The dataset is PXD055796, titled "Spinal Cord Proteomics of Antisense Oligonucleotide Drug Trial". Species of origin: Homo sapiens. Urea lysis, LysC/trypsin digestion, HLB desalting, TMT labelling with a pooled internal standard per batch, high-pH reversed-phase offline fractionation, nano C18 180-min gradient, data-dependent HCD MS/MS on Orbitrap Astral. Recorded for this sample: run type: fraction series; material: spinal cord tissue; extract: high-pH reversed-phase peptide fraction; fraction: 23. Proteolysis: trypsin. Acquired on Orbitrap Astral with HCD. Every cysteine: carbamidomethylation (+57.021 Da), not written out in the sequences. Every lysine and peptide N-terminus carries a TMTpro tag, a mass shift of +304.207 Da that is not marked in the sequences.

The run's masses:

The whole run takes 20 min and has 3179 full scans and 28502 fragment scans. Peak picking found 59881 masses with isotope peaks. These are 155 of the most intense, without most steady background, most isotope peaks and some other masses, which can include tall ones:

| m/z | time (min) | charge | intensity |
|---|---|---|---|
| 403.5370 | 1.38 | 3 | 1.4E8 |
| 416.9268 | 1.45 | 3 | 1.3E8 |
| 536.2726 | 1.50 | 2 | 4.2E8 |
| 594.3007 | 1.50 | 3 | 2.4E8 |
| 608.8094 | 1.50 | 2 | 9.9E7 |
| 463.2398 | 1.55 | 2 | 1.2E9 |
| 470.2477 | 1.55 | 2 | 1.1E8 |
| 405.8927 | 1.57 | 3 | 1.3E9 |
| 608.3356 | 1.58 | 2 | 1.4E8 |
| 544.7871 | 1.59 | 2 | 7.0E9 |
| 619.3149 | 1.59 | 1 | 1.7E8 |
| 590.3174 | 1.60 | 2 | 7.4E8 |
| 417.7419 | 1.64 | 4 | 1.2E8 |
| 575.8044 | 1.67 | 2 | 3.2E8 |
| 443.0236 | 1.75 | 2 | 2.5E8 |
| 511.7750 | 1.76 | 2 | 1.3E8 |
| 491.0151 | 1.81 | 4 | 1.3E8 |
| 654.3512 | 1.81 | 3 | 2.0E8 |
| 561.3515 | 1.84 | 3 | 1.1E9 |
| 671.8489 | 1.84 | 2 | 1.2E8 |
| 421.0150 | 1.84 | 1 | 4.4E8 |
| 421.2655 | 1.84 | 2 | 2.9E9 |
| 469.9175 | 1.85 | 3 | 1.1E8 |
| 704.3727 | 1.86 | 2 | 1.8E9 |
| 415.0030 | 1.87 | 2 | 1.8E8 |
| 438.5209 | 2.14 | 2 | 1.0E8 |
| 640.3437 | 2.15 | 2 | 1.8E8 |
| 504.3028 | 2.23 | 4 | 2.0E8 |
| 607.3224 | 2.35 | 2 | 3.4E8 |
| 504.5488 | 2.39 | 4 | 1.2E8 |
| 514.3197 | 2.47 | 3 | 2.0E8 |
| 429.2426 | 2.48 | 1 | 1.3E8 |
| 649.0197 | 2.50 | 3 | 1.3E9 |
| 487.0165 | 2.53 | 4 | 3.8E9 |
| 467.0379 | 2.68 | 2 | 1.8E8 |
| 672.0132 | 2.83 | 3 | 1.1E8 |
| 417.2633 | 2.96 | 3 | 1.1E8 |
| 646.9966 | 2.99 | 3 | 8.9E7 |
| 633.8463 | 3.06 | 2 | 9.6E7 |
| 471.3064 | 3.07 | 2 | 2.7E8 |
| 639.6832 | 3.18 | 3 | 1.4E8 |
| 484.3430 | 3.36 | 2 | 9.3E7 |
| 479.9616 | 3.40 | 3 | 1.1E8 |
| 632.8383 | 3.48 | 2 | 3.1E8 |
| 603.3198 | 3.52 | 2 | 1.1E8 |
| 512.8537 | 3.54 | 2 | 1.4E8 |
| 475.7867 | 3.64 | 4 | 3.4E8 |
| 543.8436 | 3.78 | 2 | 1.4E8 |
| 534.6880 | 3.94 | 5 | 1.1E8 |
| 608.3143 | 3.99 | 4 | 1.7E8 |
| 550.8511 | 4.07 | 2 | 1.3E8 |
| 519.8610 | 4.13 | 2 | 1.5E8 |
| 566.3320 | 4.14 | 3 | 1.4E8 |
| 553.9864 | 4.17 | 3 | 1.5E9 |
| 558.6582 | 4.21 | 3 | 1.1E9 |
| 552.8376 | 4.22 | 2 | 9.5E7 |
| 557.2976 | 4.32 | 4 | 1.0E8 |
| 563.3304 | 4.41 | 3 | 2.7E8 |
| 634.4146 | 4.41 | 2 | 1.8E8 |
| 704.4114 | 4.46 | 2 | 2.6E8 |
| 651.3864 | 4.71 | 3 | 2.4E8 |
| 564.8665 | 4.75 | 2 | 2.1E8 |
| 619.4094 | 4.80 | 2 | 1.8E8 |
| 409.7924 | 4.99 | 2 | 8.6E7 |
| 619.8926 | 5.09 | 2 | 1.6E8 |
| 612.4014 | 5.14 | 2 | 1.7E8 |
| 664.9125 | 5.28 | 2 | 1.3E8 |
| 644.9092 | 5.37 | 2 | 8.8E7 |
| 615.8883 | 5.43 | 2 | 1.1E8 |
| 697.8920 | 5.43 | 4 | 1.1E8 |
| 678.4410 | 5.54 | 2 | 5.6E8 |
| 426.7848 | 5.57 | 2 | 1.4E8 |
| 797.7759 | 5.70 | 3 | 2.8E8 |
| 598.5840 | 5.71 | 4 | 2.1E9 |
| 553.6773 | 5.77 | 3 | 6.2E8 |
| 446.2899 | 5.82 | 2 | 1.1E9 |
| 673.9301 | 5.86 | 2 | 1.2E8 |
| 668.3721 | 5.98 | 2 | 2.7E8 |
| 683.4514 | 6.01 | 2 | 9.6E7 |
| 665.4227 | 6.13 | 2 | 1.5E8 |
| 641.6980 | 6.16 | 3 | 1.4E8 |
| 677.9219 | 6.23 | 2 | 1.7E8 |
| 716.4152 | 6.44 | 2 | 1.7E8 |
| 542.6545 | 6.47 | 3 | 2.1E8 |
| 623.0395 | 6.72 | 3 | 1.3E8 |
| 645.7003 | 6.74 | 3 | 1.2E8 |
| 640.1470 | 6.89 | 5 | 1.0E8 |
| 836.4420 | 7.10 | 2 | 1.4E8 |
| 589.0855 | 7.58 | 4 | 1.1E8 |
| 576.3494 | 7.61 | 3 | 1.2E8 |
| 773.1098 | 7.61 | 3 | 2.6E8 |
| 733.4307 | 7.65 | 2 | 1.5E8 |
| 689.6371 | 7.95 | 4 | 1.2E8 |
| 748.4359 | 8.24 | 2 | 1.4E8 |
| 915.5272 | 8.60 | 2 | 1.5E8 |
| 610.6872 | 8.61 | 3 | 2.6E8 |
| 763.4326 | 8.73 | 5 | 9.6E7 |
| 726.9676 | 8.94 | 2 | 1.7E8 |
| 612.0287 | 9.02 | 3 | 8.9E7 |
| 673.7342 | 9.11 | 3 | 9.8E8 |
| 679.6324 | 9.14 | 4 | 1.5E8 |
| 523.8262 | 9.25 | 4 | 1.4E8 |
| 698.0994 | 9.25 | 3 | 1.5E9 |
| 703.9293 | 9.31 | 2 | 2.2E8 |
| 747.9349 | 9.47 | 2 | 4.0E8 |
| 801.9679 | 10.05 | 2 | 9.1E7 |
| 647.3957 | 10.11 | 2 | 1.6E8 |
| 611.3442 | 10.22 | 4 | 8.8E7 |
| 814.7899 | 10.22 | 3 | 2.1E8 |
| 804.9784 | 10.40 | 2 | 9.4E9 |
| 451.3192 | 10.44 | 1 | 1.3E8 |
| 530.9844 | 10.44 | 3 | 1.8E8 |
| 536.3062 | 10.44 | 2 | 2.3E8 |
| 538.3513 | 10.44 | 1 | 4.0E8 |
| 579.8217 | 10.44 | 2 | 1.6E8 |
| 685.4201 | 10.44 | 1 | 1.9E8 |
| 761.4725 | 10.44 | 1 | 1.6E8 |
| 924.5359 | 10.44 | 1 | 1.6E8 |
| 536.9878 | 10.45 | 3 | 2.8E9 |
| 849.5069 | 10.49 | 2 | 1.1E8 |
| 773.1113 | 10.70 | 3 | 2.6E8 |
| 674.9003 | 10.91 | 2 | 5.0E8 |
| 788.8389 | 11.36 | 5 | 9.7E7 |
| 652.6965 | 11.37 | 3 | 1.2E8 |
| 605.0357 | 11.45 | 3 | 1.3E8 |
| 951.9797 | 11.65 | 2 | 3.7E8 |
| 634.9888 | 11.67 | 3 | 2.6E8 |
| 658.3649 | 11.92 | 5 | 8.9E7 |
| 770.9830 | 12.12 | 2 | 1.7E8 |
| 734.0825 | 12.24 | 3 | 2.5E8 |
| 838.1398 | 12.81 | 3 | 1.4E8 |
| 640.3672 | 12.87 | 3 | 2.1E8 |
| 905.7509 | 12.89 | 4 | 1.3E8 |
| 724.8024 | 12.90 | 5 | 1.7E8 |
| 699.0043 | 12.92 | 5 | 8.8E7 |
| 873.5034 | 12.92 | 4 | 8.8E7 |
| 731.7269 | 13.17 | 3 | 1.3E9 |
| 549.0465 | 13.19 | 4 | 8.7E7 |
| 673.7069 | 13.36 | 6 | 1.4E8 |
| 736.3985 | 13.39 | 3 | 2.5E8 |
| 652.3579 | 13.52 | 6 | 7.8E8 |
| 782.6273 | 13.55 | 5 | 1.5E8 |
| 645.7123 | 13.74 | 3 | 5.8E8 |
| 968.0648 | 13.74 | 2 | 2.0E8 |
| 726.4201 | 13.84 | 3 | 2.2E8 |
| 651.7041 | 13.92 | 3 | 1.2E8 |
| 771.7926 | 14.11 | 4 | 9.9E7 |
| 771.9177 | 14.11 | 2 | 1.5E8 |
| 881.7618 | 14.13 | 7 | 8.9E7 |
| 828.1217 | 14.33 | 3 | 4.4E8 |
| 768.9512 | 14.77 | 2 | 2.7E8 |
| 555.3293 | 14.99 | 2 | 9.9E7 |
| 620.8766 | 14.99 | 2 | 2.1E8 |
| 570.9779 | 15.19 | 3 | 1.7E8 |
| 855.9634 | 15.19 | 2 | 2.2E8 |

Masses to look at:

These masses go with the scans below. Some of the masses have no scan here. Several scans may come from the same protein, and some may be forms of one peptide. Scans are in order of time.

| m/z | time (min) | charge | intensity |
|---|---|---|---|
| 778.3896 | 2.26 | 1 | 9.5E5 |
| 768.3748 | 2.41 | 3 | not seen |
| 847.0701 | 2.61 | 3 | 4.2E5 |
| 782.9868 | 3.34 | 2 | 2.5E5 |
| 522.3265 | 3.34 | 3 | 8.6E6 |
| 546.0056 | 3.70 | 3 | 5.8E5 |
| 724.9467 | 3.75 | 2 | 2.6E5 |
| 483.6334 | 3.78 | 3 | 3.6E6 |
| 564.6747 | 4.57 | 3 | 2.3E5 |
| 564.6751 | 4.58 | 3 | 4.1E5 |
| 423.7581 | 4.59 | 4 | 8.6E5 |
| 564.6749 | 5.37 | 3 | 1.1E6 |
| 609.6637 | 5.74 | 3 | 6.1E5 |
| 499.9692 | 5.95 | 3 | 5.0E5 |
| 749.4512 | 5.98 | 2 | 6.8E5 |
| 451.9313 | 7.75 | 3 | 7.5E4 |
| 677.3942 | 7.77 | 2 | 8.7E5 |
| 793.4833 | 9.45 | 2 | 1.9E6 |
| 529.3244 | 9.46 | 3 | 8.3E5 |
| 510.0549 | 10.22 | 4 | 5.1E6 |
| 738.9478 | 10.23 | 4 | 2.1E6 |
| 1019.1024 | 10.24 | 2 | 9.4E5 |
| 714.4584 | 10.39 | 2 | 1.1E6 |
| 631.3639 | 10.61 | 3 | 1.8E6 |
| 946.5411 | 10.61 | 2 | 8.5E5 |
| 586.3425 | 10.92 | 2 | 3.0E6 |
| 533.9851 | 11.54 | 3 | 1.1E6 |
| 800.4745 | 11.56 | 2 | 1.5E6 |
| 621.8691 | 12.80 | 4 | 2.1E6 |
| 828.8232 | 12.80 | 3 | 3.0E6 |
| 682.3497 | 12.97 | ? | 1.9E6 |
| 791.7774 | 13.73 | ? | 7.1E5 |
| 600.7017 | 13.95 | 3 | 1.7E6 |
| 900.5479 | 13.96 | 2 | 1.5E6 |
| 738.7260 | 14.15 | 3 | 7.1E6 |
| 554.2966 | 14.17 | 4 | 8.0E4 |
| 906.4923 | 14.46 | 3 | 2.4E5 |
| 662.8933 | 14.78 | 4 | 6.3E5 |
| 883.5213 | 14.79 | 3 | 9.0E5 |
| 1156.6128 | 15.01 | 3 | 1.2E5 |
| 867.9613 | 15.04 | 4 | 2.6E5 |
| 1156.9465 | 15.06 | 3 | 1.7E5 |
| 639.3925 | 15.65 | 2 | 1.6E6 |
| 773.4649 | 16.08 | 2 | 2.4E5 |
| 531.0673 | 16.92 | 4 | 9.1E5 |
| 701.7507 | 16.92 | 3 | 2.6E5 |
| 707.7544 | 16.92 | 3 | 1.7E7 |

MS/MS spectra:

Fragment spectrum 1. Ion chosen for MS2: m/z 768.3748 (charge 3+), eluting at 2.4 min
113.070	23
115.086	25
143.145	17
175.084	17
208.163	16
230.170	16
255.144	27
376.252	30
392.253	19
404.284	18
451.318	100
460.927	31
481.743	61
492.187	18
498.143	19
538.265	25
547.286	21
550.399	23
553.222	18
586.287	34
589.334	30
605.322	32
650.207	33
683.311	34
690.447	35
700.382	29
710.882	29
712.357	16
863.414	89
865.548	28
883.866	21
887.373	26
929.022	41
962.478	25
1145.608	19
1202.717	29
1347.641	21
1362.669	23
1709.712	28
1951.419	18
Assignments: 451.318 -> y(1) +K; 376.252 -> b(1) +A; 605.322 -> b(4) +GGD; 863.414 -> b(7) +SGN; 962.478 -> b(8) +V; 547.286 -> y(6)-NH3²⁺
Proposed sequence: AGGDSGNVDDDCERVK picked at isotope +1 - 0.65
From: Ubiquitin carboxyl-terminal hydrolase 47 (USP47, Q96K76), if the peptide is right

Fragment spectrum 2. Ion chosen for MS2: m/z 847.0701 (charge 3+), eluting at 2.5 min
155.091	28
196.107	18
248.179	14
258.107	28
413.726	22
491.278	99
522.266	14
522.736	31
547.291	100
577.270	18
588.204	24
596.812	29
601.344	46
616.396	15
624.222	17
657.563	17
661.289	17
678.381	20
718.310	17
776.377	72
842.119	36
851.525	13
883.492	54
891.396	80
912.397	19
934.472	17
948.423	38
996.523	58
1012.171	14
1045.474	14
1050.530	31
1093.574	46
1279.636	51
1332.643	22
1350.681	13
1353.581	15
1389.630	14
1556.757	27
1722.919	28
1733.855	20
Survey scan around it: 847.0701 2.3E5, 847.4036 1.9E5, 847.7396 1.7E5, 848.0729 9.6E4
Assignments: 601.344 -> y(6); 413.726 -> y(8)²⁺ +PQ; 883.492 -> y(9) +G; 996.523 -> y(10) +P[+15.9949]; 1093.574 -> y(11) +P; 547.291 -> y(11)²⁺; 1279.636 -> y(13) +EG; 1350.681 -> y(14) +A; 491.278 -> b(2) +GE; 776.377 -> b(5) +P[+15.9949]GD; 891.396 -> b(6) +D; 948.423 -> b(7) +G; 1045.474 -> b(8) +P; 1389.630 -> b(12); 1332.643 -> y(14)-H2O; 258.107 -> internal-GAE
Proposed sequence: GEP[+15.9949]GDDGPSGAEGPP[+15.9949]GPQGLAGQR - 0.70
From: Collagen alpha-1(II) chain (COL2A1, P02458), if the peptide is right

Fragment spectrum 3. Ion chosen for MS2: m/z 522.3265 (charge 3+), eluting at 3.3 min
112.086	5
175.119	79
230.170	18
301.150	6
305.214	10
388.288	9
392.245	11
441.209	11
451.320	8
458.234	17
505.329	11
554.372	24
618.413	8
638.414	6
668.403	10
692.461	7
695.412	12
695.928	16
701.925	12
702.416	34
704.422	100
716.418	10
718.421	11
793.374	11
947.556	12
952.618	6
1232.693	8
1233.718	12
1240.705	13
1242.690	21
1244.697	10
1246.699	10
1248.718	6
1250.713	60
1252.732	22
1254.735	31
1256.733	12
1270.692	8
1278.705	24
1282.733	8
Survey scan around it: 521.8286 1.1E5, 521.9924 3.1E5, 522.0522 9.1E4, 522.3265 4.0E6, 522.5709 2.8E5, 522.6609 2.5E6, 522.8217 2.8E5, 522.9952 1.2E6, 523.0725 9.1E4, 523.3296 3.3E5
Assignments: 175.119 -> y(1) +R; 458.234 -> y(4) +PAD; 947.556 -> y(6) +GK; 392.245 -> b(1) +S; 505.329 -> b(2) +I; 618.413 -> b(3) +L; 554.372 -> b(5)²⁺ +GK; 638.414 -> b(7)²⁺ +PA; 695.928 -> b(8)²⁺ +D; 441.209 -> y(4)-NH3; 112.086 -> Imm-R-NH3; 305.214 -> cleaved tag
Proposed sequence: SILGKPADR - 0.99
From: D-dopachrome decarboxylase (DDT, P30046) (or a close relative)

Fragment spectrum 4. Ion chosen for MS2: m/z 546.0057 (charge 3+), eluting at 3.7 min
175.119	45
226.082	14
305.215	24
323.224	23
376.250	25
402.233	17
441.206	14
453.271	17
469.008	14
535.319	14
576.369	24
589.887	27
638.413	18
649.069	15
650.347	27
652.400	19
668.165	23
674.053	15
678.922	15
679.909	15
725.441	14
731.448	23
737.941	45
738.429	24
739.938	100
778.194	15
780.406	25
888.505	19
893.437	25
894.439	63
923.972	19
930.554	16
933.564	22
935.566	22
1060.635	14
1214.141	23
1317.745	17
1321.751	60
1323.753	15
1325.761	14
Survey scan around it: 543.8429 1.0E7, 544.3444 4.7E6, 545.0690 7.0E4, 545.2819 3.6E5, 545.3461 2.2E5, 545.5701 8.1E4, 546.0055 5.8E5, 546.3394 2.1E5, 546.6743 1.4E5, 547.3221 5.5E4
Relative to scan 3, this peptide measures about 71.04 Da heavier. Shared peaks include that scan's y(1). Shifted by that mass, divided by the ion's charge: scan 3's b(2) to 576.369 (b(3) here), b(5)²⁺ to 589.887 (b(6)²⁺ here), b(8)²⁺ to 731.448 (b(9)²⁺ here).
Assignments: 175.119 -> y(1) +R; 1060.635 -> y(7); 376.250 -> b(1) +A; 576.369 -> b(3) +SI; 589.887 -> b(6)²⁺ +LGK; 638.413 -> b(7)²⁺ +P; 731.448 -> b(9)²⁺ +AD; 441.206 -> y(4)-NH3; 305.215 -> cleaved tag
Proposed sequence: ASILGKPADR - 0.98
From: D-dopachrome decarboxylase (DDT, P30046) (or a close relative)

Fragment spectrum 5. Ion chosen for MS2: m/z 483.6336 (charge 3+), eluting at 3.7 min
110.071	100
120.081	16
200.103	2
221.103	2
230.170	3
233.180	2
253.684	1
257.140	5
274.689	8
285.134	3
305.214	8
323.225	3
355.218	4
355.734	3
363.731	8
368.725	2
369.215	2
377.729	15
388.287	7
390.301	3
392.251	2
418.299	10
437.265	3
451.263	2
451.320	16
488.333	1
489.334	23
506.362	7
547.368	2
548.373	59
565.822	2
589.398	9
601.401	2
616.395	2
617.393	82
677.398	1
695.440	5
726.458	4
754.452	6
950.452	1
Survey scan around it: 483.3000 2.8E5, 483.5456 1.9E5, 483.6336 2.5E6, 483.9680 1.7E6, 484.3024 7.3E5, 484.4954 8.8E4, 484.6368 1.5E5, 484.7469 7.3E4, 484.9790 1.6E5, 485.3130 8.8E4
Assignments: 451.320 -> y(1) +K; 548.373 -> y(2) +P; 274.689 -> y(2)²⁺; 695.440 -> y(3) +F; 418.299 -> b(1) +L; 489.334 -> b(2) +A; 617.393 -> b(3) +Q; 754.452 -> b(4) +H; 377.729 -> b(4)²⁺; 451.263 -> b(5)²⁺ +F; 368.725 -> b(4)-H2O²⁺; 369.215 -> b(4)-NH3²⁺; 390.301 -> a(1); 589.398 -> a(3); 726.458 -> a(4); 200.103 -> internal-AQ; 257.140 -> internal-HF-CO; 285.134 -> internal-HF; 110.071 -> Imm-H; 120.081 -> Imm-F; 305.214 -> cleaved tag
Proposed sequence: LAQHFPK - 0.99
From: Serine/threonine-protein kinase TBK1 (TBK1, Q9UHD2)

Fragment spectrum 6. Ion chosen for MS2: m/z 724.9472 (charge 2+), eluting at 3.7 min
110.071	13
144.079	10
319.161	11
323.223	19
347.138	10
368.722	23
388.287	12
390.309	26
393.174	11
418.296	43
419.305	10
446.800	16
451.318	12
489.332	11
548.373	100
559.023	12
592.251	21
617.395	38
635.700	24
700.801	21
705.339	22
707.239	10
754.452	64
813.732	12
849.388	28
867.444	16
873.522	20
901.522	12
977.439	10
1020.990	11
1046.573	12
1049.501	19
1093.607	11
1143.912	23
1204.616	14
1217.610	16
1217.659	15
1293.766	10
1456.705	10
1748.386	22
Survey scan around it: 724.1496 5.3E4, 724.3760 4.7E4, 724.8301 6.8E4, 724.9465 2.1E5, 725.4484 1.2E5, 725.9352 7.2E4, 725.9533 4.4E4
Same neutral mass as scan 5, in a different charge state and at about the same time. Recurring here: that scan's b(1), b(2), b(3), b(4), y(1) and y(2).
Assignments: 451.318 -> y(1) +K; 548.373 -> y(2) +P; 418.296 -> b(1) +L; 489.332 -> b(2) +A; 617.395 -> b(3) +Q; 754.452 -> b(4) +H; 901.522 -> b(5) +F; 368.722 -> b(4)-H2O²⁺; 390.309 -> a(1); 873.522 -> a(5); 110.071 -> Imm-H
Proposed sequence: LAQHFPK - 0.99
From: Serine/threonine-protein kinase TBK1 (TBK1, Q9UHD2)

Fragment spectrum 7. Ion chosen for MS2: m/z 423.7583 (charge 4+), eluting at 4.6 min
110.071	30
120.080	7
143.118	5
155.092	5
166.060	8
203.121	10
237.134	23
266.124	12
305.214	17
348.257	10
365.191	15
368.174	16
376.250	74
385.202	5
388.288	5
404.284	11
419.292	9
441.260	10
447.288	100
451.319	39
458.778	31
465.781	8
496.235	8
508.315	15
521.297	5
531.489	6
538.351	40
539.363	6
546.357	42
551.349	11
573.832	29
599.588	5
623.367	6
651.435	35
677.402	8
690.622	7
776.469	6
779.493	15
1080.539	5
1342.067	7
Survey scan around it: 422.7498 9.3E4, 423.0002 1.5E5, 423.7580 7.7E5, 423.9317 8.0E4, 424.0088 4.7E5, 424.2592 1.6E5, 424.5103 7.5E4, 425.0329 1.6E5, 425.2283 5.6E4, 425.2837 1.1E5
Assignments: 451.319 -> y(1) +K; 538.351 -> y(2) +S; 651.435 -> y(3) +L; 779.493 -> y(4) +Q; 458.778 -> y(5)²⁺ +H; 508.315 -> y(6)²⁺ +V; 573.832 -> y(7)²⁺ +M; 623.367 -> y(8)²⁺ +V; 376.250 -> b(1) +A; 447.288 -> b(2) +A; 546.357 -> b(3) +V; 677.402 -> b(4) +M; 776.469 -> b(5) +V; 521.297 -> b(7)²⁺ +HQ; 348.257 -> a(1); 419.292 -> a(2); 237.134 -> internal-VH; 266.124 -> internal-HQ; 365.191 -> internal-VHQ; 368.174 -> internal-MVH; 496.235 -> internal-MVHQ; 110.071 -> Imm-H; 305.214 -> cleaved tag
Proposed sequence: AAVMVHQLSK - 0.99
From: Catenin beta-1 (CTNNB1, P35222)

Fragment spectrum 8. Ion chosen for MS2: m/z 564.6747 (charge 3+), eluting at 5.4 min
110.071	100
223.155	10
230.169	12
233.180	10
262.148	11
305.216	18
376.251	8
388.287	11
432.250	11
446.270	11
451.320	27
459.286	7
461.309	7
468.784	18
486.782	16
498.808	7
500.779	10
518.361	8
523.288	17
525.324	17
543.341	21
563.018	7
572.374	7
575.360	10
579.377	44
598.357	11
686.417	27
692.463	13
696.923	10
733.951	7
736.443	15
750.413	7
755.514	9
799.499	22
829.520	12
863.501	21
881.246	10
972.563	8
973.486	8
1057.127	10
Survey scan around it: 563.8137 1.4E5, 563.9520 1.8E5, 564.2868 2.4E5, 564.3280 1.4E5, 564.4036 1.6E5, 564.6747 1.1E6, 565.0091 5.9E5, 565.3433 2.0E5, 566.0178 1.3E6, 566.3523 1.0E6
Assignments: 451.320 -> y(1) +K; 579.377 -> y(2) +Q; 692.463 -> y(3) +I; 829.520 -> y(4) +H; 376.251 -> b(1) +A; 523.288 -> b(2) +M[+15.9949]; 750.413 -> b(4) +IN; 863.501 -> b(5) +L; 500.779 -> b(6)²⁺ +H; 459.286 -> b(2)-CH4SO; 572.374 -> b(3)-CH4SO; 686.417 -> b(4)-CH4SO; 799.499 -> b(5)-CH4SO; 543.341 -> precursor-CH4SO³⁺; 110.071 -> Imm-H; 305.216 -> cleaved tag
Proposed sequence: AM[+15.9949]INLHIQK - 0.99
From: CDGSH iron-sulfur domain-containing protein 1 (CISD1, Q9NZ45)

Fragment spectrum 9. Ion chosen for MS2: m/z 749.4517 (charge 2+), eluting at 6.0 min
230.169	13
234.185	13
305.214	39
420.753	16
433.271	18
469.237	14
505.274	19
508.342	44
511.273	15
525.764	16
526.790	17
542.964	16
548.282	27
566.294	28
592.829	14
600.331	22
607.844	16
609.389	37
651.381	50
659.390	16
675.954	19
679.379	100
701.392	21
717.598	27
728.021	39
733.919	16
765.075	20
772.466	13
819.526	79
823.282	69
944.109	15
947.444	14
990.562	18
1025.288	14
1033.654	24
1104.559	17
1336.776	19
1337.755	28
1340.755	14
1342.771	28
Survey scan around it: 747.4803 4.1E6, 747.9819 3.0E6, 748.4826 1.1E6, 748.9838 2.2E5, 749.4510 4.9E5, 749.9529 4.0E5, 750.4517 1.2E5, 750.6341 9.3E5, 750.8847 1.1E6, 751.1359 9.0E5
Assignments: 508.342 -> y(2) +GK; 609.389 -> y(3) +T; 819.526 -> y(5) +PL; 1033.654 -> y(7) +TL; 566.294 -> b(2) +CT; 679.379 -> b(3) +L; 990.562 -> b(6) +PLT; 548.282 -> b(2)-H2O; 651.381 -> a(3); 305.214 -> cleaved tag
Proposed sequence: CTLPLTGK - 0.98
From: Succinyl-CoA:3-ketoacid coenzyme A transferase 1, mitochondrial (OXCT1, P55809)

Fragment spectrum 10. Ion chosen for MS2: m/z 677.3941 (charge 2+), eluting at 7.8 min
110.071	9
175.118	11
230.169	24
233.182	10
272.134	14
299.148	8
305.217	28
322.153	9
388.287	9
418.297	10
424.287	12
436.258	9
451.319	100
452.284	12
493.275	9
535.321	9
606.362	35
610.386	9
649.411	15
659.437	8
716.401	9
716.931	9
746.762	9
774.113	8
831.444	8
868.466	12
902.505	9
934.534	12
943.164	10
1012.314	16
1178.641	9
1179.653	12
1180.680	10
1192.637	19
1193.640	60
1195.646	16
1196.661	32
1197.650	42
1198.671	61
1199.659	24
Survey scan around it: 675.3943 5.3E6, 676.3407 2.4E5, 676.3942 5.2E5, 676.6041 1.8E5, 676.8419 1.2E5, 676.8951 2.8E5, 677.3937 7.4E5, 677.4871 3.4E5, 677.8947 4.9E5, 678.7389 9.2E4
Assignments: 175.118 -> y(1) +R; 716.401 -> y(7); 902.505 -> y(9) +SV; 452.284 -> b(1) +F; 1179.653 -> b(9); 272.134 -> y(2)-NH3; 934.534 -> b(7)-H2O; 424.287 -> a(1); 610.386 -> a(3)
Proposed sequence: FSVLGSGLNR - 0.90
From: Immunoglobulin lambda variable 9-49 (IGLV9-49, A0A0B4J1Y8)

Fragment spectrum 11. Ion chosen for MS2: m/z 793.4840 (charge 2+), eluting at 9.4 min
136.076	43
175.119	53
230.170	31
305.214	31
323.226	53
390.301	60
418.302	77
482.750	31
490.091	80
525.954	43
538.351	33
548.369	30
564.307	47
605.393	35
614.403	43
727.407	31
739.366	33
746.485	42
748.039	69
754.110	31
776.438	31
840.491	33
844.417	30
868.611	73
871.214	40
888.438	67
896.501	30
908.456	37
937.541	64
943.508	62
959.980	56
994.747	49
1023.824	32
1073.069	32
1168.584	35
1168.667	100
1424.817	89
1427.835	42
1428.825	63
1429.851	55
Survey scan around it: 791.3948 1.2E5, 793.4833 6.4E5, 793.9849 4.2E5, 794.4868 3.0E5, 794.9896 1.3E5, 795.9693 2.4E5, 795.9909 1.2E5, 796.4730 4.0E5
Assignments: 175.119 -> y(1) +R; 727.407 -> y(7); 840.491 -> y(8) +L; 1168.667 -> y(11) +TLN; 418.302 -> b(1) +I; 390.301 -> a(1); 305.214 -> cleaved tag
Proposed sequence: ITLNLPASTPVR - 0.90
From: Ubiquitin carboxyl-terminal hydrolase 47 (USP47, Q96K76)

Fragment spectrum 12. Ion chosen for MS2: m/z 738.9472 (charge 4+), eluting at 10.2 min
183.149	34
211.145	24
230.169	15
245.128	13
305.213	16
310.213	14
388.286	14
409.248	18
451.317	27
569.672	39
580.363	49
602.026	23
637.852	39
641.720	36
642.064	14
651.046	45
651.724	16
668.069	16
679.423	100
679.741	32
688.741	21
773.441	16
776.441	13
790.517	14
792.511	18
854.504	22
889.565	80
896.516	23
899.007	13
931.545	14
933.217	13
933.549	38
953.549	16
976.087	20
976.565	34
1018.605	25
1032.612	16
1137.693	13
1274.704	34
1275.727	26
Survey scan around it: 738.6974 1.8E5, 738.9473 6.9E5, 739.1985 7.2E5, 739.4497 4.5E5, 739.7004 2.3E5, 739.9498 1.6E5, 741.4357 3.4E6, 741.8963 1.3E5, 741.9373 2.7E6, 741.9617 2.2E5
Assignments: 451.317 -> y(1) +K; 580.363 -> y(2) +E; 679.423 -> y(3) +V; 792.511 -> y(4) +L; 889.565 -> y(5) +P; 409.248 -> b(4)²⁺; 1274.704 -> b(8); 637.852 -> b(8)²⁺; 569.672 -> b(9)³⁺ +K; 602.026 -> b(10)³⁺ +P; 651.046 -> b(11)³⁺ +F; 1032.612 -> b(12)²⁺ +I; 688.741 -> b(12)³⁺; 1137.693 -> b(14)²⁺ +PL; 183.149 -> internal-IP-CO; 211.145 -> internal-IP; 245.128 -> internal-PF; 310.213 -> internal-PLV; 790.517 -> internal-KPFI; 305.213 -> cleaved tag
Proposed sequence: LRNELQTDKPFIPLVEK - 0.99
From: Damage-control phosphatase ARMT1 (ARMT1, Q9H993)

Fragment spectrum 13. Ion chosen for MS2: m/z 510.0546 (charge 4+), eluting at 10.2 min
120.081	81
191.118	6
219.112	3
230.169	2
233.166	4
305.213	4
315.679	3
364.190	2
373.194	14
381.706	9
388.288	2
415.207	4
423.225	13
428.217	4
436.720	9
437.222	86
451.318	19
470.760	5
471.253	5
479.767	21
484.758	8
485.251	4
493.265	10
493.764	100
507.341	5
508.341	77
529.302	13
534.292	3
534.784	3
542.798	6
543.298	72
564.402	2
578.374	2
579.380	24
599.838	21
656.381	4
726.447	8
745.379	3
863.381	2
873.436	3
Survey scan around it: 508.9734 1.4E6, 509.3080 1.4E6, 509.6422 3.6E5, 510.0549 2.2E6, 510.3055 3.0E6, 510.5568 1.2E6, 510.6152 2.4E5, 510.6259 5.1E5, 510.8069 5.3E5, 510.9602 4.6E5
Assignments: 451.318 -> y(1) +K; 508.341 -> y(2) +G; 579.380 -> y(3) +A; 726.447 -> y(4) +F; 529.302 -> b(2) +SH; 315.679 -> b(3)²⁺ +T; 745.379 -> b(4) +D; 373.194 -> b(4)²⁺; 873.436 -> b(5) +Q; 437.222 -> b(5)²⁺; 493.764 -> b(6)²⁺ +L; 543.298 -> b(7)²⁺ +V; 599.838 -> b(8)²⁺ +L; 656.381 -> b(9)²⁺ +I; 364.190 -> b(4)-H2O²⁺; 428.217 -> b(5)-H2O²⁺; 484.758 -> b(6)-H2O²⁺; 485.251 -> b(6)-NH3²⁺; 534.292 -> b(7)-H2O²⁺; 534.784 -> b(7)-NH3²⁺; 191.118 -> internal-FA-CO; 219.112 -> internal-FA; 120.081 -> Imm-F; 305.213 -> cleaved tag
Proposed sequence: SHTDQLVLIFAGK - 0.99
From: Ubiquilin-1 (UBQLN1, Q9UMX0)

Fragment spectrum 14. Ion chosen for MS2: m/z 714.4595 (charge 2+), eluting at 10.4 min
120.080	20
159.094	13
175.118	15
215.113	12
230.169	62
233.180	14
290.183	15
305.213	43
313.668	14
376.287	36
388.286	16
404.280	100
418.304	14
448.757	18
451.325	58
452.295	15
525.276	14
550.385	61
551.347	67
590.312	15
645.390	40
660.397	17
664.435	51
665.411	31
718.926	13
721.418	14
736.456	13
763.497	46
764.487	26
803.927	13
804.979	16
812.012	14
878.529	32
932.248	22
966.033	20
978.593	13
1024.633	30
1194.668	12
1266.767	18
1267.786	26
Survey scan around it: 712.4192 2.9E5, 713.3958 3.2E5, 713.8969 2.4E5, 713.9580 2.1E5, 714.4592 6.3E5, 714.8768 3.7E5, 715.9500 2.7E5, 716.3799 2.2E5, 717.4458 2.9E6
Assignments: 451.325 -> y(1) +K; 550.385 -> y(2) +V; 665.411 -> y(3) +D; 764.487 -> y(4) +V; 1024.633 -> y(6) +FI; 404.280 -> b(1) +V; 551.347 -> b(2) +F; 664.435 -> b(3) +I; 763.497 -> b(4) +V; 878.529 -> b(5) +D; 376.287 -> a(1); 120.080 -> Imm-F; 305.213 -> cleaved tag
Proposed sequence: VFIVDVK - 0.99
From: Large ribosomal subunit protein uL23 (RPL23A, P62750)

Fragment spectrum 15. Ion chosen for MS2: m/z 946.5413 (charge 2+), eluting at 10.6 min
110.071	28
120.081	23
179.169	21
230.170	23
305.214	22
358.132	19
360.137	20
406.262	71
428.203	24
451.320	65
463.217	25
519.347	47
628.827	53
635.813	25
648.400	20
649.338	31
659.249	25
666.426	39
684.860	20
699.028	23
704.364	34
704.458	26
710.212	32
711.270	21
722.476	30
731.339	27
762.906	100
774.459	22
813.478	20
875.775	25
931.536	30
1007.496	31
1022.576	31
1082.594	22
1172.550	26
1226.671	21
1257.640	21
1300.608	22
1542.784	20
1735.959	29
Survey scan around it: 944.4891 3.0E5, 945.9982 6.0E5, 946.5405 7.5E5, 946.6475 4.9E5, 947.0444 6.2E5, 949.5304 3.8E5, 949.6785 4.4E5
Assignments: 451.320 -> y(1) +K; 722.476 -> y(4) +SAL; 1022.576 -> y(7) +AND; 1226.671 -> y(9) +FG; 406.262 -> b(1) +T; 519.347 -> b(2) +I; 666.426 -> b(3) +F; 813.478 -> b(4) +F; 1257.640 -> b(9); 704.458 -> y(4)-H2O; 648.400 -> b(3)-H2O; 120.081 -> Imm-F; 305.214 -> cleaved tag
Proposed sequence: TIFFGANDSALK - 0.99
From: Isoamyl acetate-hydrolyzing esterase 1 homolog (IAH1, Q2TAA2)

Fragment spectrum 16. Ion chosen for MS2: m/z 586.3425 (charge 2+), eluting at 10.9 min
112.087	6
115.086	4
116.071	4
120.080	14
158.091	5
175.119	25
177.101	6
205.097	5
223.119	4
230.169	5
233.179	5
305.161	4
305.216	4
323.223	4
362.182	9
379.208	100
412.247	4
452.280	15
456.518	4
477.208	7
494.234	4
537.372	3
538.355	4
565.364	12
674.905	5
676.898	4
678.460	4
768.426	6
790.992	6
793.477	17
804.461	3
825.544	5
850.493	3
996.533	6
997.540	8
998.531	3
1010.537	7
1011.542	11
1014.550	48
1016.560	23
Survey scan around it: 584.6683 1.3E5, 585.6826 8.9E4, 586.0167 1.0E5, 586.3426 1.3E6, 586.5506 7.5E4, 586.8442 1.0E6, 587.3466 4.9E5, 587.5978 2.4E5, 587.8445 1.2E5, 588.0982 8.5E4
Assignments: 175.119 -> y(1) +R; 379.208 -> y(3) +GF; 494.234 -> y(4) +N[+0.9840]; 452.280 -> b(1) +F; 565.364 -> b(2) +L; 678.460 -> b(3) +L; 793.477 -> b(4) +N[+0.9840]; 850.493 -> b(5) +G; 158.091 -> y(1)-NH3; 305.161 -> y(2)-NH3; 362.182 -> y(3)-NH3; 477.208 -> y(4)-NH3; 537.372 -> a(2); 177.101 -> internal-GF-CO; 205.097 -> internal-GF; 112.087 -> Imm-R-NH3; 120.080 -> Imm-F; 305.216 -> cleaved tag
Proposed sequence: FLLN[+0.9840]GFR - 0.99
From: RAF proto-oncogene serine/threonine-protein kinase (RAF1, P04049)

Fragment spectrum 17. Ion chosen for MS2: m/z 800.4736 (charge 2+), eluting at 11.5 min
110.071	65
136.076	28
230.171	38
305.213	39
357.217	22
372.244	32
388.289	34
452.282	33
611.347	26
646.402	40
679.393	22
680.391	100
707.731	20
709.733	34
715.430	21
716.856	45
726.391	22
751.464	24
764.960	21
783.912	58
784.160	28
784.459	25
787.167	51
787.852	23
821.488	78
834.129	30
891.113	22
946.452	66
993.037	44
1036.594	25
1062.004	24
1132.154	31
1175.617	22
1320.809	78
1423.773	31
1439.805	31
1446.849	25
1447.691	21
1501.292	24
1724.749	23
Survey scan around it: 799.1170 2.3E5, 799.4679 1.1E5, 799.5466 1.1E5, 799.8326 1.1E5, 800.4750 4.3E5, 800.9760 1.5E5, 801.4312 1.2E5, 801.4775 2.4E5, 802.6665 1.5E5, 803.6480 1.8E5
Assignments: 611.347 -> y(2) +CK; 821.488 -> y(4) +PL; 452.282 -> b(1) +F; 680.391 -> b(3) +LD; 305.213 -> cleaved tag
Proposed sequence: FLDVPLCK - 0.95
From: Folate receptor beta (FOLR2, P14207)

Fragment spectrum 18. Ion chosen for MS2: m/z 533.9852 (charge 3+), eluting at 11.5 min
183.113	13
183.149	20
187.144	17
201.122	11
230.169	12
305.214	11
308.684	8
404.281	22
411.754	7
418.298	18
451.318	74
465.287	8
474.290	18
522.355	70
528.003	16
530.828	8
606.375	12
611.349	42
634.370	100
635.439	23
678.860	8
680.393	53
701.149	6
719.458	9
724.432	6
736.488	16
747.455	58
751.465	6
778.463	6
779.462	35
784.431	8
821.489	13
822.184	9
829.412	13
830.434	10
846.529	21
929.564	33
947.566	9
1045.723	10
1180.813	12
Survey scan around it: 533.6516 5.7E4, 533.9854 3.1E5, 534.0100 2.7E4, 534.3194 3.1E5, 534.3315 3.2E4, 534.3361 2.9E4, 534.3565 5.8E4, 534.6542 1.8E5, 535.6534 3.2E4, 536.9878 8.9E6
The same neutral mass as scan 17, in a different charge state and at about the same time. Recurring here: scan 17's b(3), y(2) and y(4).
Assignments: 451.318 -> y(1) +K; 611.349 -> y(2) +C; 724.432 -> y(3) +L; 821.489 -> y(4) +P; 680.393 -> b(3) +FLD; 779.462 -> b(4) +V; 751.465 -> a(4); 305.214 -> cleaved tag
Proposed sequence: FLDVPLCK - 0.98
From: Folate receptor beta (FOLR2, P14207)

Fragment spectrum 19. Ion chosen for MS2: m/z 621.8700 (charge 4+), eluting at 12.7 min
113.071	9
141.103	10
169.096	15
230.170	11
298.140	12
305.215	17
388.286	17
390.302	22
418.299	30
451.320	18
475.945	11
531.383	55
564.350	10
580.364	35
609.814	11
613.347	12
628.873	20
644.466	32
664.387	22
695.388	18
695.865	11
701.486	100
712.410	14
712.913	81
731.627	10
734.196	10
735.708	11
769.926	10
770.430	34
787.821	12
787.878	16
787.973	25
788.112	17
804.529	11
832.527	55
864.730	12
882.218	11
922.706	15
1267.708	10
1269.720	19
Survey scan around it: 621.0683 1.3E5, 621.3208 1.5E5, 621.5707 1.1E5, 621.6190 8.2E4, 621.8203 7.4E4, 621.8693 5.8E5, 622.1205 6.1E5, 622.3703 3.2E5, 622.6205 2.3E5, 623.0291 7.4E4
Assignments: 451.320 -> y(1) +K; 580.364 -> y(2) +E; 695.388 -> y(3) +D; 564.350 -> y(4)²⁺ +K; 628.873 -> y(5)²⁺ +E; 664.387 -> y(6)²⁺ +A; 712.913 -> y(7)²⁺ +P; 770.430 -> y(8)²⁺ +D; 418.299 -> b(1) +I; 531.383 -> b(2) +L; 644.466 -> b(3) +L; 701.486 -> b(4) +G; 832.527 -> b(5) +M; 390.302 -> a(1); 804.529 -> a(5); 141.103 -> internal-PA-CO; 169.096 -> internal-PA; 298.140 -> internal-PAE; 305.215 -> cleaved tag
Proposed sequence: ILLGMLDPAEKDEK - 0.99
From: Peroxiredoxin-6 (PRDX6, P30041)

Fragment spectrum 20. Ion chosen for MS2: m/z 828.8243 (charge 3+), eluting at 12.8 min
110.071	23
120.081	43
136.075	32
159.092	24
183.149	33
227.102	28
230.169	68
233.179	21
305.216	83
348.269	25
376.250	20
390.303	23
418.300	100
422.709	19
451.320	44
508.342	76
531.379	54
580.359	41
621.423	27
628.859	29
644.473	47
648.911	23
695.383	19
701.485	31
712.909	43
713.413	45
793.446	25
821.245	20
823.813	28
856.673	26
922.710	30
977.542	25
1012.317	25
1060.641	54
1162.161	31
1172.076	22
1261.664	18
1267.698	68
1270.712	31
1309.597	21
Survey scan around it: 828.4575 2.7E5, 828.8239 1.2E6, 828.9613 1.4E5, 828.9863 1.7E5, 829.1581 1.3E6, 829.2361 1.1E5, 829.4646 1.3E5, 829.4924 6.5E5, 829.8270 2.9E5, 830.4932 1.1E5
Same neutral mass as scan 19, in a different charge state and at about the same time. Recurring here: that scan's b(2), b(3), b(4), y(1), y(2), y(3), y(5)²⁺ and y(7)²⁺.
Assignments: 451.320 -> y(1) +K; 580.359 -> y(2) +E; 695.383 -> y(3) +D; 628.859 -> y(5)²⁺ +EK; 712.909 -> y(7)²⁺ +PA; 977.542 -> y(12)²⁺; 418.300 -> b(1) +I; 531.379 -> b(2) +L; 644.473 -> b(3) +L; 701.485 -> b(4) +G; 1060.641 -> b(7) +MLD; 390.303 -> a(1); 305.216 -> cleaved tag; 713.413 -> y(7)²⁺ isotope
Proposed sequence: ILLGMLDPAEKDEK - 0.99
From: Peroxiredoxin-6 (PRDX6, P30041)

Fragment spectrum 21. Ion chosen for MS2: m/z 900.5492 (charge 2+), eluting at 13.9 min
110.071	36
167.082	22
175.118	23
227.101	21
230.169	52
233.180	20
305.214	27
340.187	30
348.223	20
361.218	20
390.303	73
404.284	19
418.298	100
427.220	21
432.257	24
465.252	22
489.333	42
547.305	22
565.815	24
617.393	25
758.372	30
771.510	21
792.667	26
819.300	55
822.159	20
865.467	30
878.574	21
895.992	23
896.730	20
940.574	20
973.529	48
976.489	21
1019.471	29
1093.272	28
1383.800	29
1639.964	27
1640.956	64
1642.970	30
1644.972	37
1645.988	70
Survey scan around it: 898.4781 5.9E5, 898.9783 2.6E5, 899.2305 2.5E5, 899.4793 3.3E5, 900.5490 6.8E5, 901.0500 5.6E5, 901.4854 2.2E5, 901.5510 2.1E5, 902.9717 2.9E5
Assignments: 175.118 -> y(1) +R; 361.218 -> y(3) +SV; 432.257 -> y(4) +A; 771.510 -> y(7) +LLL; 418.298 -> b(1) +L; 489.333 -> b(2) +A; 617.393 -> b(3) +Q; 390.303 -> a(1); 340.187 -> internal-PEL; 427.220 -> internal-SPEL; 305.214 -> cleaved tag
Proposed sequence: LAQVSPELLLASVR - 0.99
From: Exportin-T (XPOT, O43592)

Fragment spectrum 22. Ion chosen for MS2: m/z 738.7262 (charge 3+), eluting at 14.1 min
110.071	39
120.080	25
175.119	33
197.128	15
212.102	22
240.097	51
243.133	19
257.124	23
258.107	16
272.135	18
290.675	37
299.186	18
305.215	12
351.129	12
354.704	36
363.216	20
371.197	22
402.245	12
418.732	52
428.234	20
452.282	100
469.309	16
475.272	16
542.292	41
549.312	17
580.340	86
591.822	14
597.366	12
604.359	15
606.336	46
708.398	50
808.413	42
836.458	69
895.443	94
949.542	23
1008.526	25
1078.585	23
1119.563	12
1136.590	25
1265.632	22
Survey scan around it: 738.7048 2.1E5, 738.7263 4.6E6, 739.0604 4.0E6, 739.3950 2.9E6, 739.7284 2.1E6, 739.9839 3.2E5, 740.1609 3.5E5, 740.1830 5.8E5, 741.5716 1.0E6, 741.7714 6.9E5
Assignments: 175.119 -> y(1) +R; 402.245 -> y(3) +LN; 549.312 -> y(4) +F; 606.336 -> y(5) +G; 808.413 -> y(7) +AM; 895.443 -> y(8) +S; 1008.526 -> y(9) +L; 1136.590 -> y(10) +Q; 1265.632 -> y(11) +E; 452.282 -> b(1) +F; 580.340 -> b(2) +Q; 708.398 -> b(3) +Q; 836.458 -> b(4) +Q; 949.542 -> b(5) +L; 1078.585 -> b(6) +E; 272.135 -> y(2)-NH3; 1119.563 -> y(10)-NH3; 240.097 -> internal-EQ-H2O; 243.133 -> internal-LE; 257.124 -> internal-QQ; 258.107 -> internal-EQ; 120.080 -> Imm-F; 305.215 -> cleaved tag
Proposed sequence: FQQQLEQLSAMGFLNR - 0.99
From: Ubiquilin-1 (UBQLN1, Q9UMX0)

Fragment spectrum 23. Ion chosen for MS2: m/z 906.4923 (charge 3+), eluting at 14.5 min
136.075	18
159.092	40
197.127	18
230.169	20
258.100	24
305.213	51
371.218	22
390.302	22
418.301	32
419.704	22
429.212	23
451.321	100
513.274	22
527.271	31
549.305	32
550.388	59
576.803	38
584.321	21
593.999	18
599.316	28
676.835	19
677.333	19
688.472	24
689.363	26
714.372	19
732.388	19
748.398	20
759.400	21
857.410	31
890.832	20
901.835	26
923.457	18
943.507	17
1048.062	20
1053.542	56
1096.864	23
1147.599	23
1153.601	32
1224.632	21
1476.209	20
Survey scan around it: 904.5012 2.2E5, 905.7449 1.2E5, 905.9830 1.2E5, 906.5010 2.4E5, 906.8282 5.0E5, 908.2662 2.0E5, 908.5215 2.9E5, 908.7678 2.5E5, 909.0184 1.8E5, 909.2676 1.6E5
Assignments: 451.321 -> y(1) +K; 550.388 -> y(2) +V; 599.316 -> b(2) +YM; 857.410 -> b(5) +NSG; 1053.542 -> b(7) +PV; 136.075 -> Imm-Y; 159.092 -> Imm-W; 305.213 -> cleaved tag
Proposed sequence: YMNSGPVVAM[+15.9949]VWEGLNVVK - 0.90
From: Isoform 3 of Nucleoside diphosphate kinase B (NME2, P22392-2) (or a close relative)

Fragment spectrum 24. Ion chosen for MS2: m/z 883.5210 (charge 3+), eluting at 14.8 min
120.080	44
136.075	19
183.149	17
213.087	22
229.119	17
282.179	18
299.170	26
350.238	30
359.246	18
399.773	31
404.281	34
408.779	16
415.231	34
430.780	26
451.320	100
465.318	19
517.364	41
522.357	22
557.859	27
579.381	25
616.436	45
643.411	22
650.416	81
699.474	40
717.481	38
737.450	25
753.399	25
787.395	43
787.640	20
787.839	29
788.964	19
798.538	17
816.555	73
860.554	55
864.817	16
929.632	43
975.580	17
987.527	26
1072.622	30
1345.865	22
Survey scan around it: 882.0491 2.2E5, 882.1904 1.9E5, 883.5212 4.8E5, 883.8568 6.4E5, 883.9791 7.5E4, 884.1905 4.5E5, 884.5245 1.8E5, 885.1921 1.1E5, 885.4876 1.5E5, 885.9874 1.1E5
Assignments: 451.320 -> y(1) +K; 579.381 -> y(2) +Q; 650.416 -> y(3) +A; 860.554 -> y(5) +PI; 430.780 -> y(5)²⁺; 975.580 -> y(6) +D; 1072.622 -> y(7) +P; 404.281 -> b(1) +V; 517.364 -> b(2) +L; 616.436 -> b(3) +V; 717.481 -> b(4) +T; 816.555 -> b(5) +V; 929.632 -> b(6) +I; 699.474 -> b(4)-H2O; 798.538 -> b(5)-H2O; 213.087 -> internal-PD; 229.119 -> internal-VE; 282.179 -> internal-PIA; 299.170 -> internal-IQG; 136.075 -> Imm-Y
Proposed sequence: VLVTVIQGAVEYPDPIAQK - 0.99
From: Exportin-T (XPOT, O43592)

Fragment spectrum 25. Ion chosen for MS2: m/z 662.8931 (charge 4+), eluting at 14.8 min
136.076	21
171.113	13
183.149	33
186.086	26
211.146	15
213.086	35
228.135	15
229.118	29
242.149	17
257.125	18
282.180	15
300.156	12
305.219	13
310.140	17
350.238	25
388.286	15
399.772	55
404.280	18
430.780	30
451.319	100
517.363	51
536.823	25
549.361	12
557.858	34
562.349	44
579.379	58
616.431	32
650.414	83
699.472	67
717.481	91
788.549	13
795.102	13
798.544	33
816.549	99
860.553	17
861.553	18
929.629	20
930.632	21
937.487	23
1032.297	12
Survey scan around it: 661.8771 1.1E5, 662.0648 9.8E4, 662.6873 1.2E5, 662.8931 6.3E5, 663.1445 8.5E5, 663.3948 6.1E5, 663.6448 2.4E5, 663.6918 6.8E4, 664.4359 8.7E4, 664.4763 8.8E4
The same neutral mass as scan 24, in a different charge state and at about the same time. Shared peaks include scan 24's b(4), b(5), b(6), y(1), y(2), y(3), y(5) and y(5)²⁺.
Assignments: 451.319 -> y(1) +K; 579.379 -> y(2) +Q; 650.414 -> y(3) +A; 860.553 -> y(5) +PI; 430.780 -> y(5)²⁺; 536.823 -> y(7)²⁺ +PD; 404.280 -> b(1) +V; 517.363 -> b(2) +L; 616.431 -> b(3) +V; 717.481 -> b(4) +T; 816.549 -> b(5) +V; 929.629 -> b(6) +I; 562.349 -> y(2)-NH3; 699.472 -> b(4)-H2O; 798.544 -> b(5)-H2O; 788.549 -> a(5); 171.113 -> internal-AV; 186.086 -> internal-QG; 213.086 -> internal-PD; 228.135 -> internal-GAV; 229.118 -> internal-VE; 242.149 -> internal-IQ; 257.125 -> internal-QGA; 282.180 -> internal-PIA; 300.156 -> internal-AVE; 310.140 -> internal-PDP; 136.076 -> Imm-Y; 861.553 -> y(5) isotope; 930.632 -> b(6) isotope
Proposed sequence: VLVTVIQGAVEYPDPIAQK - 0.99
From: Exportin-T (XPOT, O43592)

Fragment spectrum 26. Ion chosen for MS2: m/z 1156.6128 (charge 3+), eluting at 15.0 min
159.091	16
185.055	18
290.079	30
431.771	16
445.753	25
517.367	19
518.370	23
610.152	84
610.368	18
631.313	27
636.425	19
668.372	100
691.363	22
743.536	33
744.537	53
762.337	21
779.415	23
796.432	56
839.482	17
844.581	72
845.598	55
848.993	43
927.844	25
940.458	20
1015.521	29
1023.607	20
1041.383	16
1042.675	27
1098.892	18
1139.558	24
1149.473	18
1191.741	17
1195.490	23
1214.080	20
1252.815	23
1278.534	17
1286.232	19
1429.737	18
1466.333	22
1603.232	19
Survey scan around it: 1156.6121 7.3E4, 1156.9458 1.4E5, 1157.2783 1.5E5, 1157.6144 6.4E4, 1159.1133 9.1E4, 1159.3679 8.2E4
Assignments: 668.372 -> y(3) +GCK; 796.432 -> y(4) +Q; 517.367 -> b(2) +VI; 743.536 -> b(4) +LI; 844.581 -> b(5) +T; 1042.675 -> b(7) +PT; 1252.815 -> b(9) +PL; 779.415 -> y(4)-NH3; 159.091 -> Imm-W
Proposed sequence: VILITPTPLCETAWEEQCIIQGCK - 0.90
From: Isoamyl acetate-hydrolyzing esterase 1 homolog (IAH1, Q2TAA2)

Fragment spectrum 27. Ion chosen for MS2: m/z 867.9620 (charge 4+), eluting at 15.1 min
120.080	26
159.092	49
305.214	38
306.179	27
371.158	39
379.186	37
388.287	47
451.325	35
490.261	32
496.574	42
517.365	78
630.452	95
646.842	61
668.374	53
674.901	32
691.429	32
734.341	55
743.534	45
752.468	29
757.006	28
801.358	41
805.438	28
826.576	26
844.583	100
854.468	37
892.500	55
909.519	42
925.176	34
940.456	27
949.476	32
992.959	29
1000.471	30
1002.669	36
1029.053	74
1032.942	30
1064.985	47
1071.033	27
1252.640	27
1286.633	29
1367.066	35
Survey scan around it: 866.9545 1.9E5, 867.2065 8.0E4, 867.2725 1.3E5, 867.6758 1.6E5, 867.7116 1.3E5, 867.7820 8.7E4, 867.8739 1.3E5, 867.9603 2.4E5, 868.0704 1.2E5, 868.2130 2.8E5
Assignments: 451.325 -> y(1) +K; 306.179 -> y(2)²⁺ +C; 668.374 -> y(3) +G; 909.519 -> y(5) +IQ; 517.365 -> b(2) +VI; 630.452 -> b(3) +L; 743.534 -> b(4) +I; 844.583 -> b(5) +T; 892.500 -> y(5)-NH3; 826.576 -> b(5)-H2O; 159.092 -> Imm-W; 305.214 -> cleaved tag
Proposed sequence: VILITPTPLCETAWEEQCIIQGCK picked at isotope +1 - 0.90
From: Isoamyl acetate-hydrolyzing esterase 1 homolog (IAH1, Q2TAA2)

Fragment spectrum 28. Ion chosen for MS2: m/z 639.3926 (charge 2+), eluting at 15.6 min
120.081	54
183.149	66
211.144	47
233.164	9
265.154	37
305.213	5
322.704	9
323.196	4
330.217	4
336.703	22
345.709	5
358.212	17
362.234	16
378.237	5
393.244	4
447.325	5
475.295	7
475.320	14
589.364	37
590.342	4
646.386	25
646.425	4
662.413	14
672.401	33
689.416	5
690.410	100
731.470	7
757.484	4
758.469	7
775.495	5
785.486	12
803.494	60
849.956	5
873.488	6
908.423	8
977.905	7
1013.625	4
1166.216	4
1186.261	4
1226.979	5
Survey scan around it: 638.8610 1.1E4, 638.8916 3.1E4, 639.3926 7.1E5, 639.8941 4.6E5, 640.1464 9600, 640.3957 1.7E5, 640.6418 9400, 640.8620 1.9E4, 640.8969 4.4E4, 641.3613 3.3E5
Assignments: 265.154 -> y(2) +FV; 378.237 -> y(3) +L; 475.295 -> y(4) +P; 689.416 -> y(6) +TI; 362.234 -> b(1) +G; 475.320 -> b(2) +L; 589.364 -> b(3) +N; 690.410 -> b(4) +T; 803.494 -> b(5) +I; 1013.625 -> b(7) +PL; 672.401 -> b(4)-H2O; 785.486 -> b(5)-H2O; 447.325 -> a(2); 662.413 -> a(4); 775.495 -> a(5); 183.149 -> internal-IP-CO; 211.144 -> internal-IP; 358.212 -> internal-PLF; 120.081 -> Imm-F; 305.213 -> cleaved tag
Proposed sequence: GLNTIPLFV - 0.99
From: Catenin beta-1 (CTNNB1, P35222)

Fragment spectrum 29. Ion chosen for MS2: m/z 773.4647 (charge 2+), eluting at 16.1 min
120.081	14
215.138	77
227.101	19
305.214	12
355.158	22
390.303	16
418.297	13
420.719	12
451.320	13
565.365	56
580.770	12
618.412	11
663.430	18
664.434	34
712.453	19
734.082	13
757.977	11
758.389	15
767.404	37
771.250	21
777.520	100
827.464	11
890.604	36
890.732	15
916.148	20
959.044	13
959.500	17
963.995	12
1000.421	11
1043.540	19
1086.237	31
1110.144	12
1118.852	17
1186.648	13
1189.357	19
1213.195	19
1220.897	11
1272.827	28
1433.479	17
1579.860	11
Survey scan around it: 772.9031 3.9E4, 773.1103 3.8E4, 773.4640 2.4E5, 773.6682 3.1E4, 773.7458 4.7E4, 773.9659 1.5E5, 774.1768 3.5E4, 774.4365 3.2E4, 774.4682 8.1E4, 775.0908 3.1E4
Assignments: 215.138 -> y(2) +PV; 418.297 -> b(1) +L; 565.365 -> b(2) +F; 664.434 -> b(3) +V; 777.520 -> b(4) +L; 890.604 -> b(5) +L; 390.303 -> a(1); 355.158 -> internal-PEQ; 120.081 -> Imm-F; 305.214 -> cleaved tag
Proposed sequence: LFVLLPEQSPV - 0.99
From: Ubiquitin carboxyl-terminal hydrolase 47 (USP47, Q96K76)

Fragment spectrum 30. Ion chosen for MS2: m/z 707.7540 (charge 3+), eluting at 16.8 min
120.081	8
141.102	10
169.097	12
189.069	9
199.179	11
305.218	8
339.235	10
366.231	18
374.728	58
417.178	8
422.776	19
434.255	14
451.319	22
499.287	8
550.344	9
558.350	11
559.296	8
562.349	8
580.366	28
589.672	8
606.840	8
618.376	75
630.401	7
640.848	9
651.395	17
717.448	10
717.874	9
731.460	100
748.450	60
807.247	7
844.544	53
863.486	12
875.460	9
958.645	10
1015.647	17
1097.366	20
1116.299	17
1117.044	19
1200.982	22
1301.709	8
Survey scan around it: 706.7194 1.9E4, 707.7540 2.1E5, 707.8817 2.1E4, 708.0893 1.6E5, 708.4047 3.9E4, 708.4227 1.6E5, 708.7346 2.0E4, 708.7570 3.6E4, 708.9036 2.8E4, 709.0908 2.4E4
Assignments: 451.319 -> y(1) +K; 580.366 -> y(2) +E; 651.395 -> y(3) +A; 748.450 -> y(4) +P; 374.728 -> y(4)²⁺; 434.255 -> b(1) +E; 618.376 -> b(3) +LA; 731.460 -> b(4) +I; 844.544 -> b(5) +L; 562.349 -> y(2)-H2O; 141.102 -> internal-PA-CO; 169.097 -> internal-PA; 189.069 -> internal-GM; 417.178 -> internal-GMLD
Proposed sequence: ELAILLGMLDPAEK - 0.99
From: Peroxiredoxin-6 (PRDX6, P30041)

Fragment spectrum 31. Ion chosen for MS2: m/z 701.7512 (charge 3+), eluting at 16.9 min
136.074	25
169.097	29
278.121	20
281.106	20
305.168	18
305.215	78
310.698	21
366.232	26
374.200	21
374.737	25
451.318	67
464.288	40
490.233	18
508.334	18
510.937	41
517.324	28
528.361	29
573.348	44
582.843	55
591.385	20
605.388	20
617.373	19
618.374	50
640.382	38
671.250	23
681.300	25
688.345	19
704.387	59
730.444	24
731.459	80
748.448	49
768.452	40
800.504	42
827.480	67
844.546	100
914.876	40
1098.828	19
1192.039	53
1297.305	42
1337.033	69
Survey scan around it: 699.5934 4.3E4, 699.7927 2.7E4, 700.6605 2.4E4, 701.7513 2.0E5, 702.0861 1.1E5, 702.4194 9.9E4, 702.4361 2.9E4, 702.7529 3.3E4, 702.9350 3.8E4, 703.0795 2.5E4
Assignments: no assignments
Proposed sequence: no confident match

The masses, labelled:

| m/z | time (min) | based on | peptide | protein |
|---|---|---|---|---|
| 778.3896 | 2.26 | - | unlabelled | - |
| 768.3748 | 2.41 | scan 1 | AGGDSGNVDDDCERVK picked at isotope +1 (uncertain) | USP47, if the peptide is right |
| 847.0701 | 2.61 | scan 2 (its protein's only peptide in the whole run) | GEP[+15.9949]GDDGPSGAEGPP[+15.9949]GPQGLAGQR (uncertain) | COL2A1, if the peptide is right (rests on one peptide) |
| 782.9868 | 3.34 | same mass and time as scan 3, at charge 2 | SILGKPADR | DDT (or a close relative) |
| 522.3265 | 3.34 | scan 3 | SILGKPADR | DDT (or a close relative) |
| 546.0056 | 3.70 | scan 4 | ASILGKPADR | DDT (or a close relative) |
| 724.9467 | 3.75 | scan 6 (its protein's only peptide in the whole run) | LAQHFPK | TBK1 (rests on one peptide) |
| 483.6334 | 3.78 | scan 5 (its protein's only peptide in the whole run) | LAQHFPK | TBK1 (rests on one peptide) |
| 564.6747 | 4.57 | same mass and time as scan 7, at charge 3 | AAVMVHQLSK | CTNNB1 |
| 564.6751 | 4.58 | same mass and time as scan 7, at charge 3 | AAVMVHQLSK | CTNNB1 |
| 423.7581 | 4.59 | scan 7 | AAVMVHQLSK | CTNNB1 |
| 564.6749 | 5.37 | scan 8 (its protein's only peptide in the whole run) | AM[+15.9949]INLHIQK | CISD1 (rests on one peptide) |
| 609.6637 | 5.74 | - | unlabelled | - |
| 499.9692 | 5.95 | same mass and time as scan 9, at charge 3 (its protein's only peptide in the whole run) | CTLPLTGK | OXCT1 (rests on one peptide) |
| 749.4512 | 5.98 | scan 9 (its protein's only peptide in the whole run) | CTLPLTGK | OXCT1 (rests on one peptide) |
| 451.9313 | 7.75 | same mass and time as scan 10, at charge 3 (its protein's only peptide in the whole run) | FSVLGSGLNR | IGLV9-49 (rests on one peptide) |
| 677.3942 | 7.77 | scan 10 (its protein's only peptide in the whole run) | FSVLGSGLNR | IGLV9-49 (rests on one peptide) |
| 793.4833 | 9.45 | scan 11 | ITLNLPASTPVR | USP47 |
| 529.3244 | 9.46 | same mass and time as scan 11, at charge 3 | ITLNLPASTPVR | USP47 |
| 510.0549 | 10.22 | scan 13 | SHTDQLVLIFAGK | UBQLN1 |
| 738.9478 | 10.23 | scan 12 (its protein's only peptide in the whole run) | LRNELQTDKPFIPLVEK | ARMT1 (rests on one peptide) |
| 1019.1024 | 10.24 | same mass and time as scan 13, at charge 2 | SHTDQLVLIFAGK | UBQLN1 |
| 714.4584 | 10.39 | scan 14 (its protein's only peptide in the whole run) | VFIVDVK | RPL23A (rests on one peptide) |
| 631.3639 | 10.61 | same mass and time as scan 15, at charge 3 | TIFFGANDSALK | IAH1 |
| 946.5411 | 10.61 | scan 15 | TIFFGANDSALK | IAH1 |
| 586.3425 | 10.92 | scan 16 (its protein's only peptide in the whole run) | FLLN[+0.9840]GFR | RAF1 (rests on one peptide) |
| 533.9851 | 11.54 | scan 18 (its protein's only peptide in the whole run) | FLDVPLCK | FOLR2 (rests on one peptide) |
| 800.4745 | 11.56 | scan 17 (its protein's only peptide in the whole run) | FLDVPLCK | FOLR2 (rests on one peptide) |
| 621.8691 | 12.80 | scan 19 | ILLGMLDPAEKDEK | PRDX6 |
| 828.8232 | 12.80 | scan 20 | ILLGMLDPAEKDEK | PRDX6 |
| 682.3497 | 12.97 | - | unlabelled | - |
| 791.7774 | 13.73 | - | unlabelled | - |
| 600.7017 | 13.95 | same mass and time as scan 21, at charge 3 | LAQVSPELLLASVR | XPOT |
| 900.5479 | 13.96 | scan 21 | LAQVSPELLLASVR | XPOT |
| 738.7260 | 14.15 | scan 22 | FQQQLEQLSAMGFLNR | UBQLN1 |
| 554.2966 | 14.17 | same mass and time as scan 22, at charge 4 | FQQQLEQLSAMGFLNR | UBQLN1 |
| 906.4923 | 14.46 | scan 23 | YMNSGPVVAM[+15.9949]VWEGLNVVK | NME2 (or a close relative) |
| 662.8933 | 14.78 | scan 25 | VLVTVIQGAVEYPDPIAQK | XPOT |
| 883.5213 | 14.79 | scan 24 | VLVTVIQGAVEYPDPIAQK | XPOT |
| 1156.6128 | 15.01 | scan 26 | VILITPTPLCETAWEEQCIIQGCK | IAH1 |
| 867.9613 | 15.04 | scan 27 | VILITPTPLCETAWEEQCIIQGCK picked at isotope +1 | IAH1 |
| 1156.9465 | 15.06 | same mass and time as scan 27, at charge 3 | VILITPTPLCETAWEEQCIIQGCK picked at isotope +1 | IAH1 |
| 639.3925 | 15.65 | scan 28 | GLNTIPLFV | CTNNB1 |
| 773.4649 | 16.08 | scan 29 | LFVLLPEQSPV | USP47 |
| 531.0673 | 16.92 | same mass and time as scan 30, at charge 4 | ELAILLGMLDPAEK | PRDX6 |
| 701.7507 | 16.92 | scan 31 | unlabelled | - |
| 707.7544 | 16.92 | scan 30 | ELAILLGMLDPAEK | PRDX6 |

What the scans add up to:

- Scans 3 and 4: 2 peptides of D-dopachrome decarboxylase (DDT, P30046). These scans cover residues 28-37 of its 118 residues. Each could also come from a close relative.
- Scans 7 and 28: 2 peptides of Catenin beta-1 (CTNNB1, P35222). These scans cover residues 171-180 and 592-600 of its 781 residues.
- Scans 11 and 29: 2 peptides of Ubiquitin carboxyl-terminal hydrolase 47 (USP47, Q96K76). These scans cover residues 60-71 and 824-834 of its 1375 residues. Scan 1 may belong here too.
- Scans 13 and 22: 2 peptides of Ubiquilin-1 (UBQLN1, Q9UMX0). These scans cover residues 71-83 and 547-562 of its 589 residues.
- Scans 15, 26 and 27: 2 peptides of Isoamyl acetate-hydrolyzing esterase 1 homolog (IAH1, Q2TAA2). These scans cover residues 83-94 and 128-151 of its 248 residues.
- Scans 19, 20 and 30: 2 peptides of Peroxiredoxin-6 (PRDX6, P30041). These scans cover residues 109-125 of its 224 residues.
- Scans 21, 24 and 25: 2 peptides of Exportin-T (XPOT, O43592). These scans cover residues 415-428 and 825-843 of its 962 residues.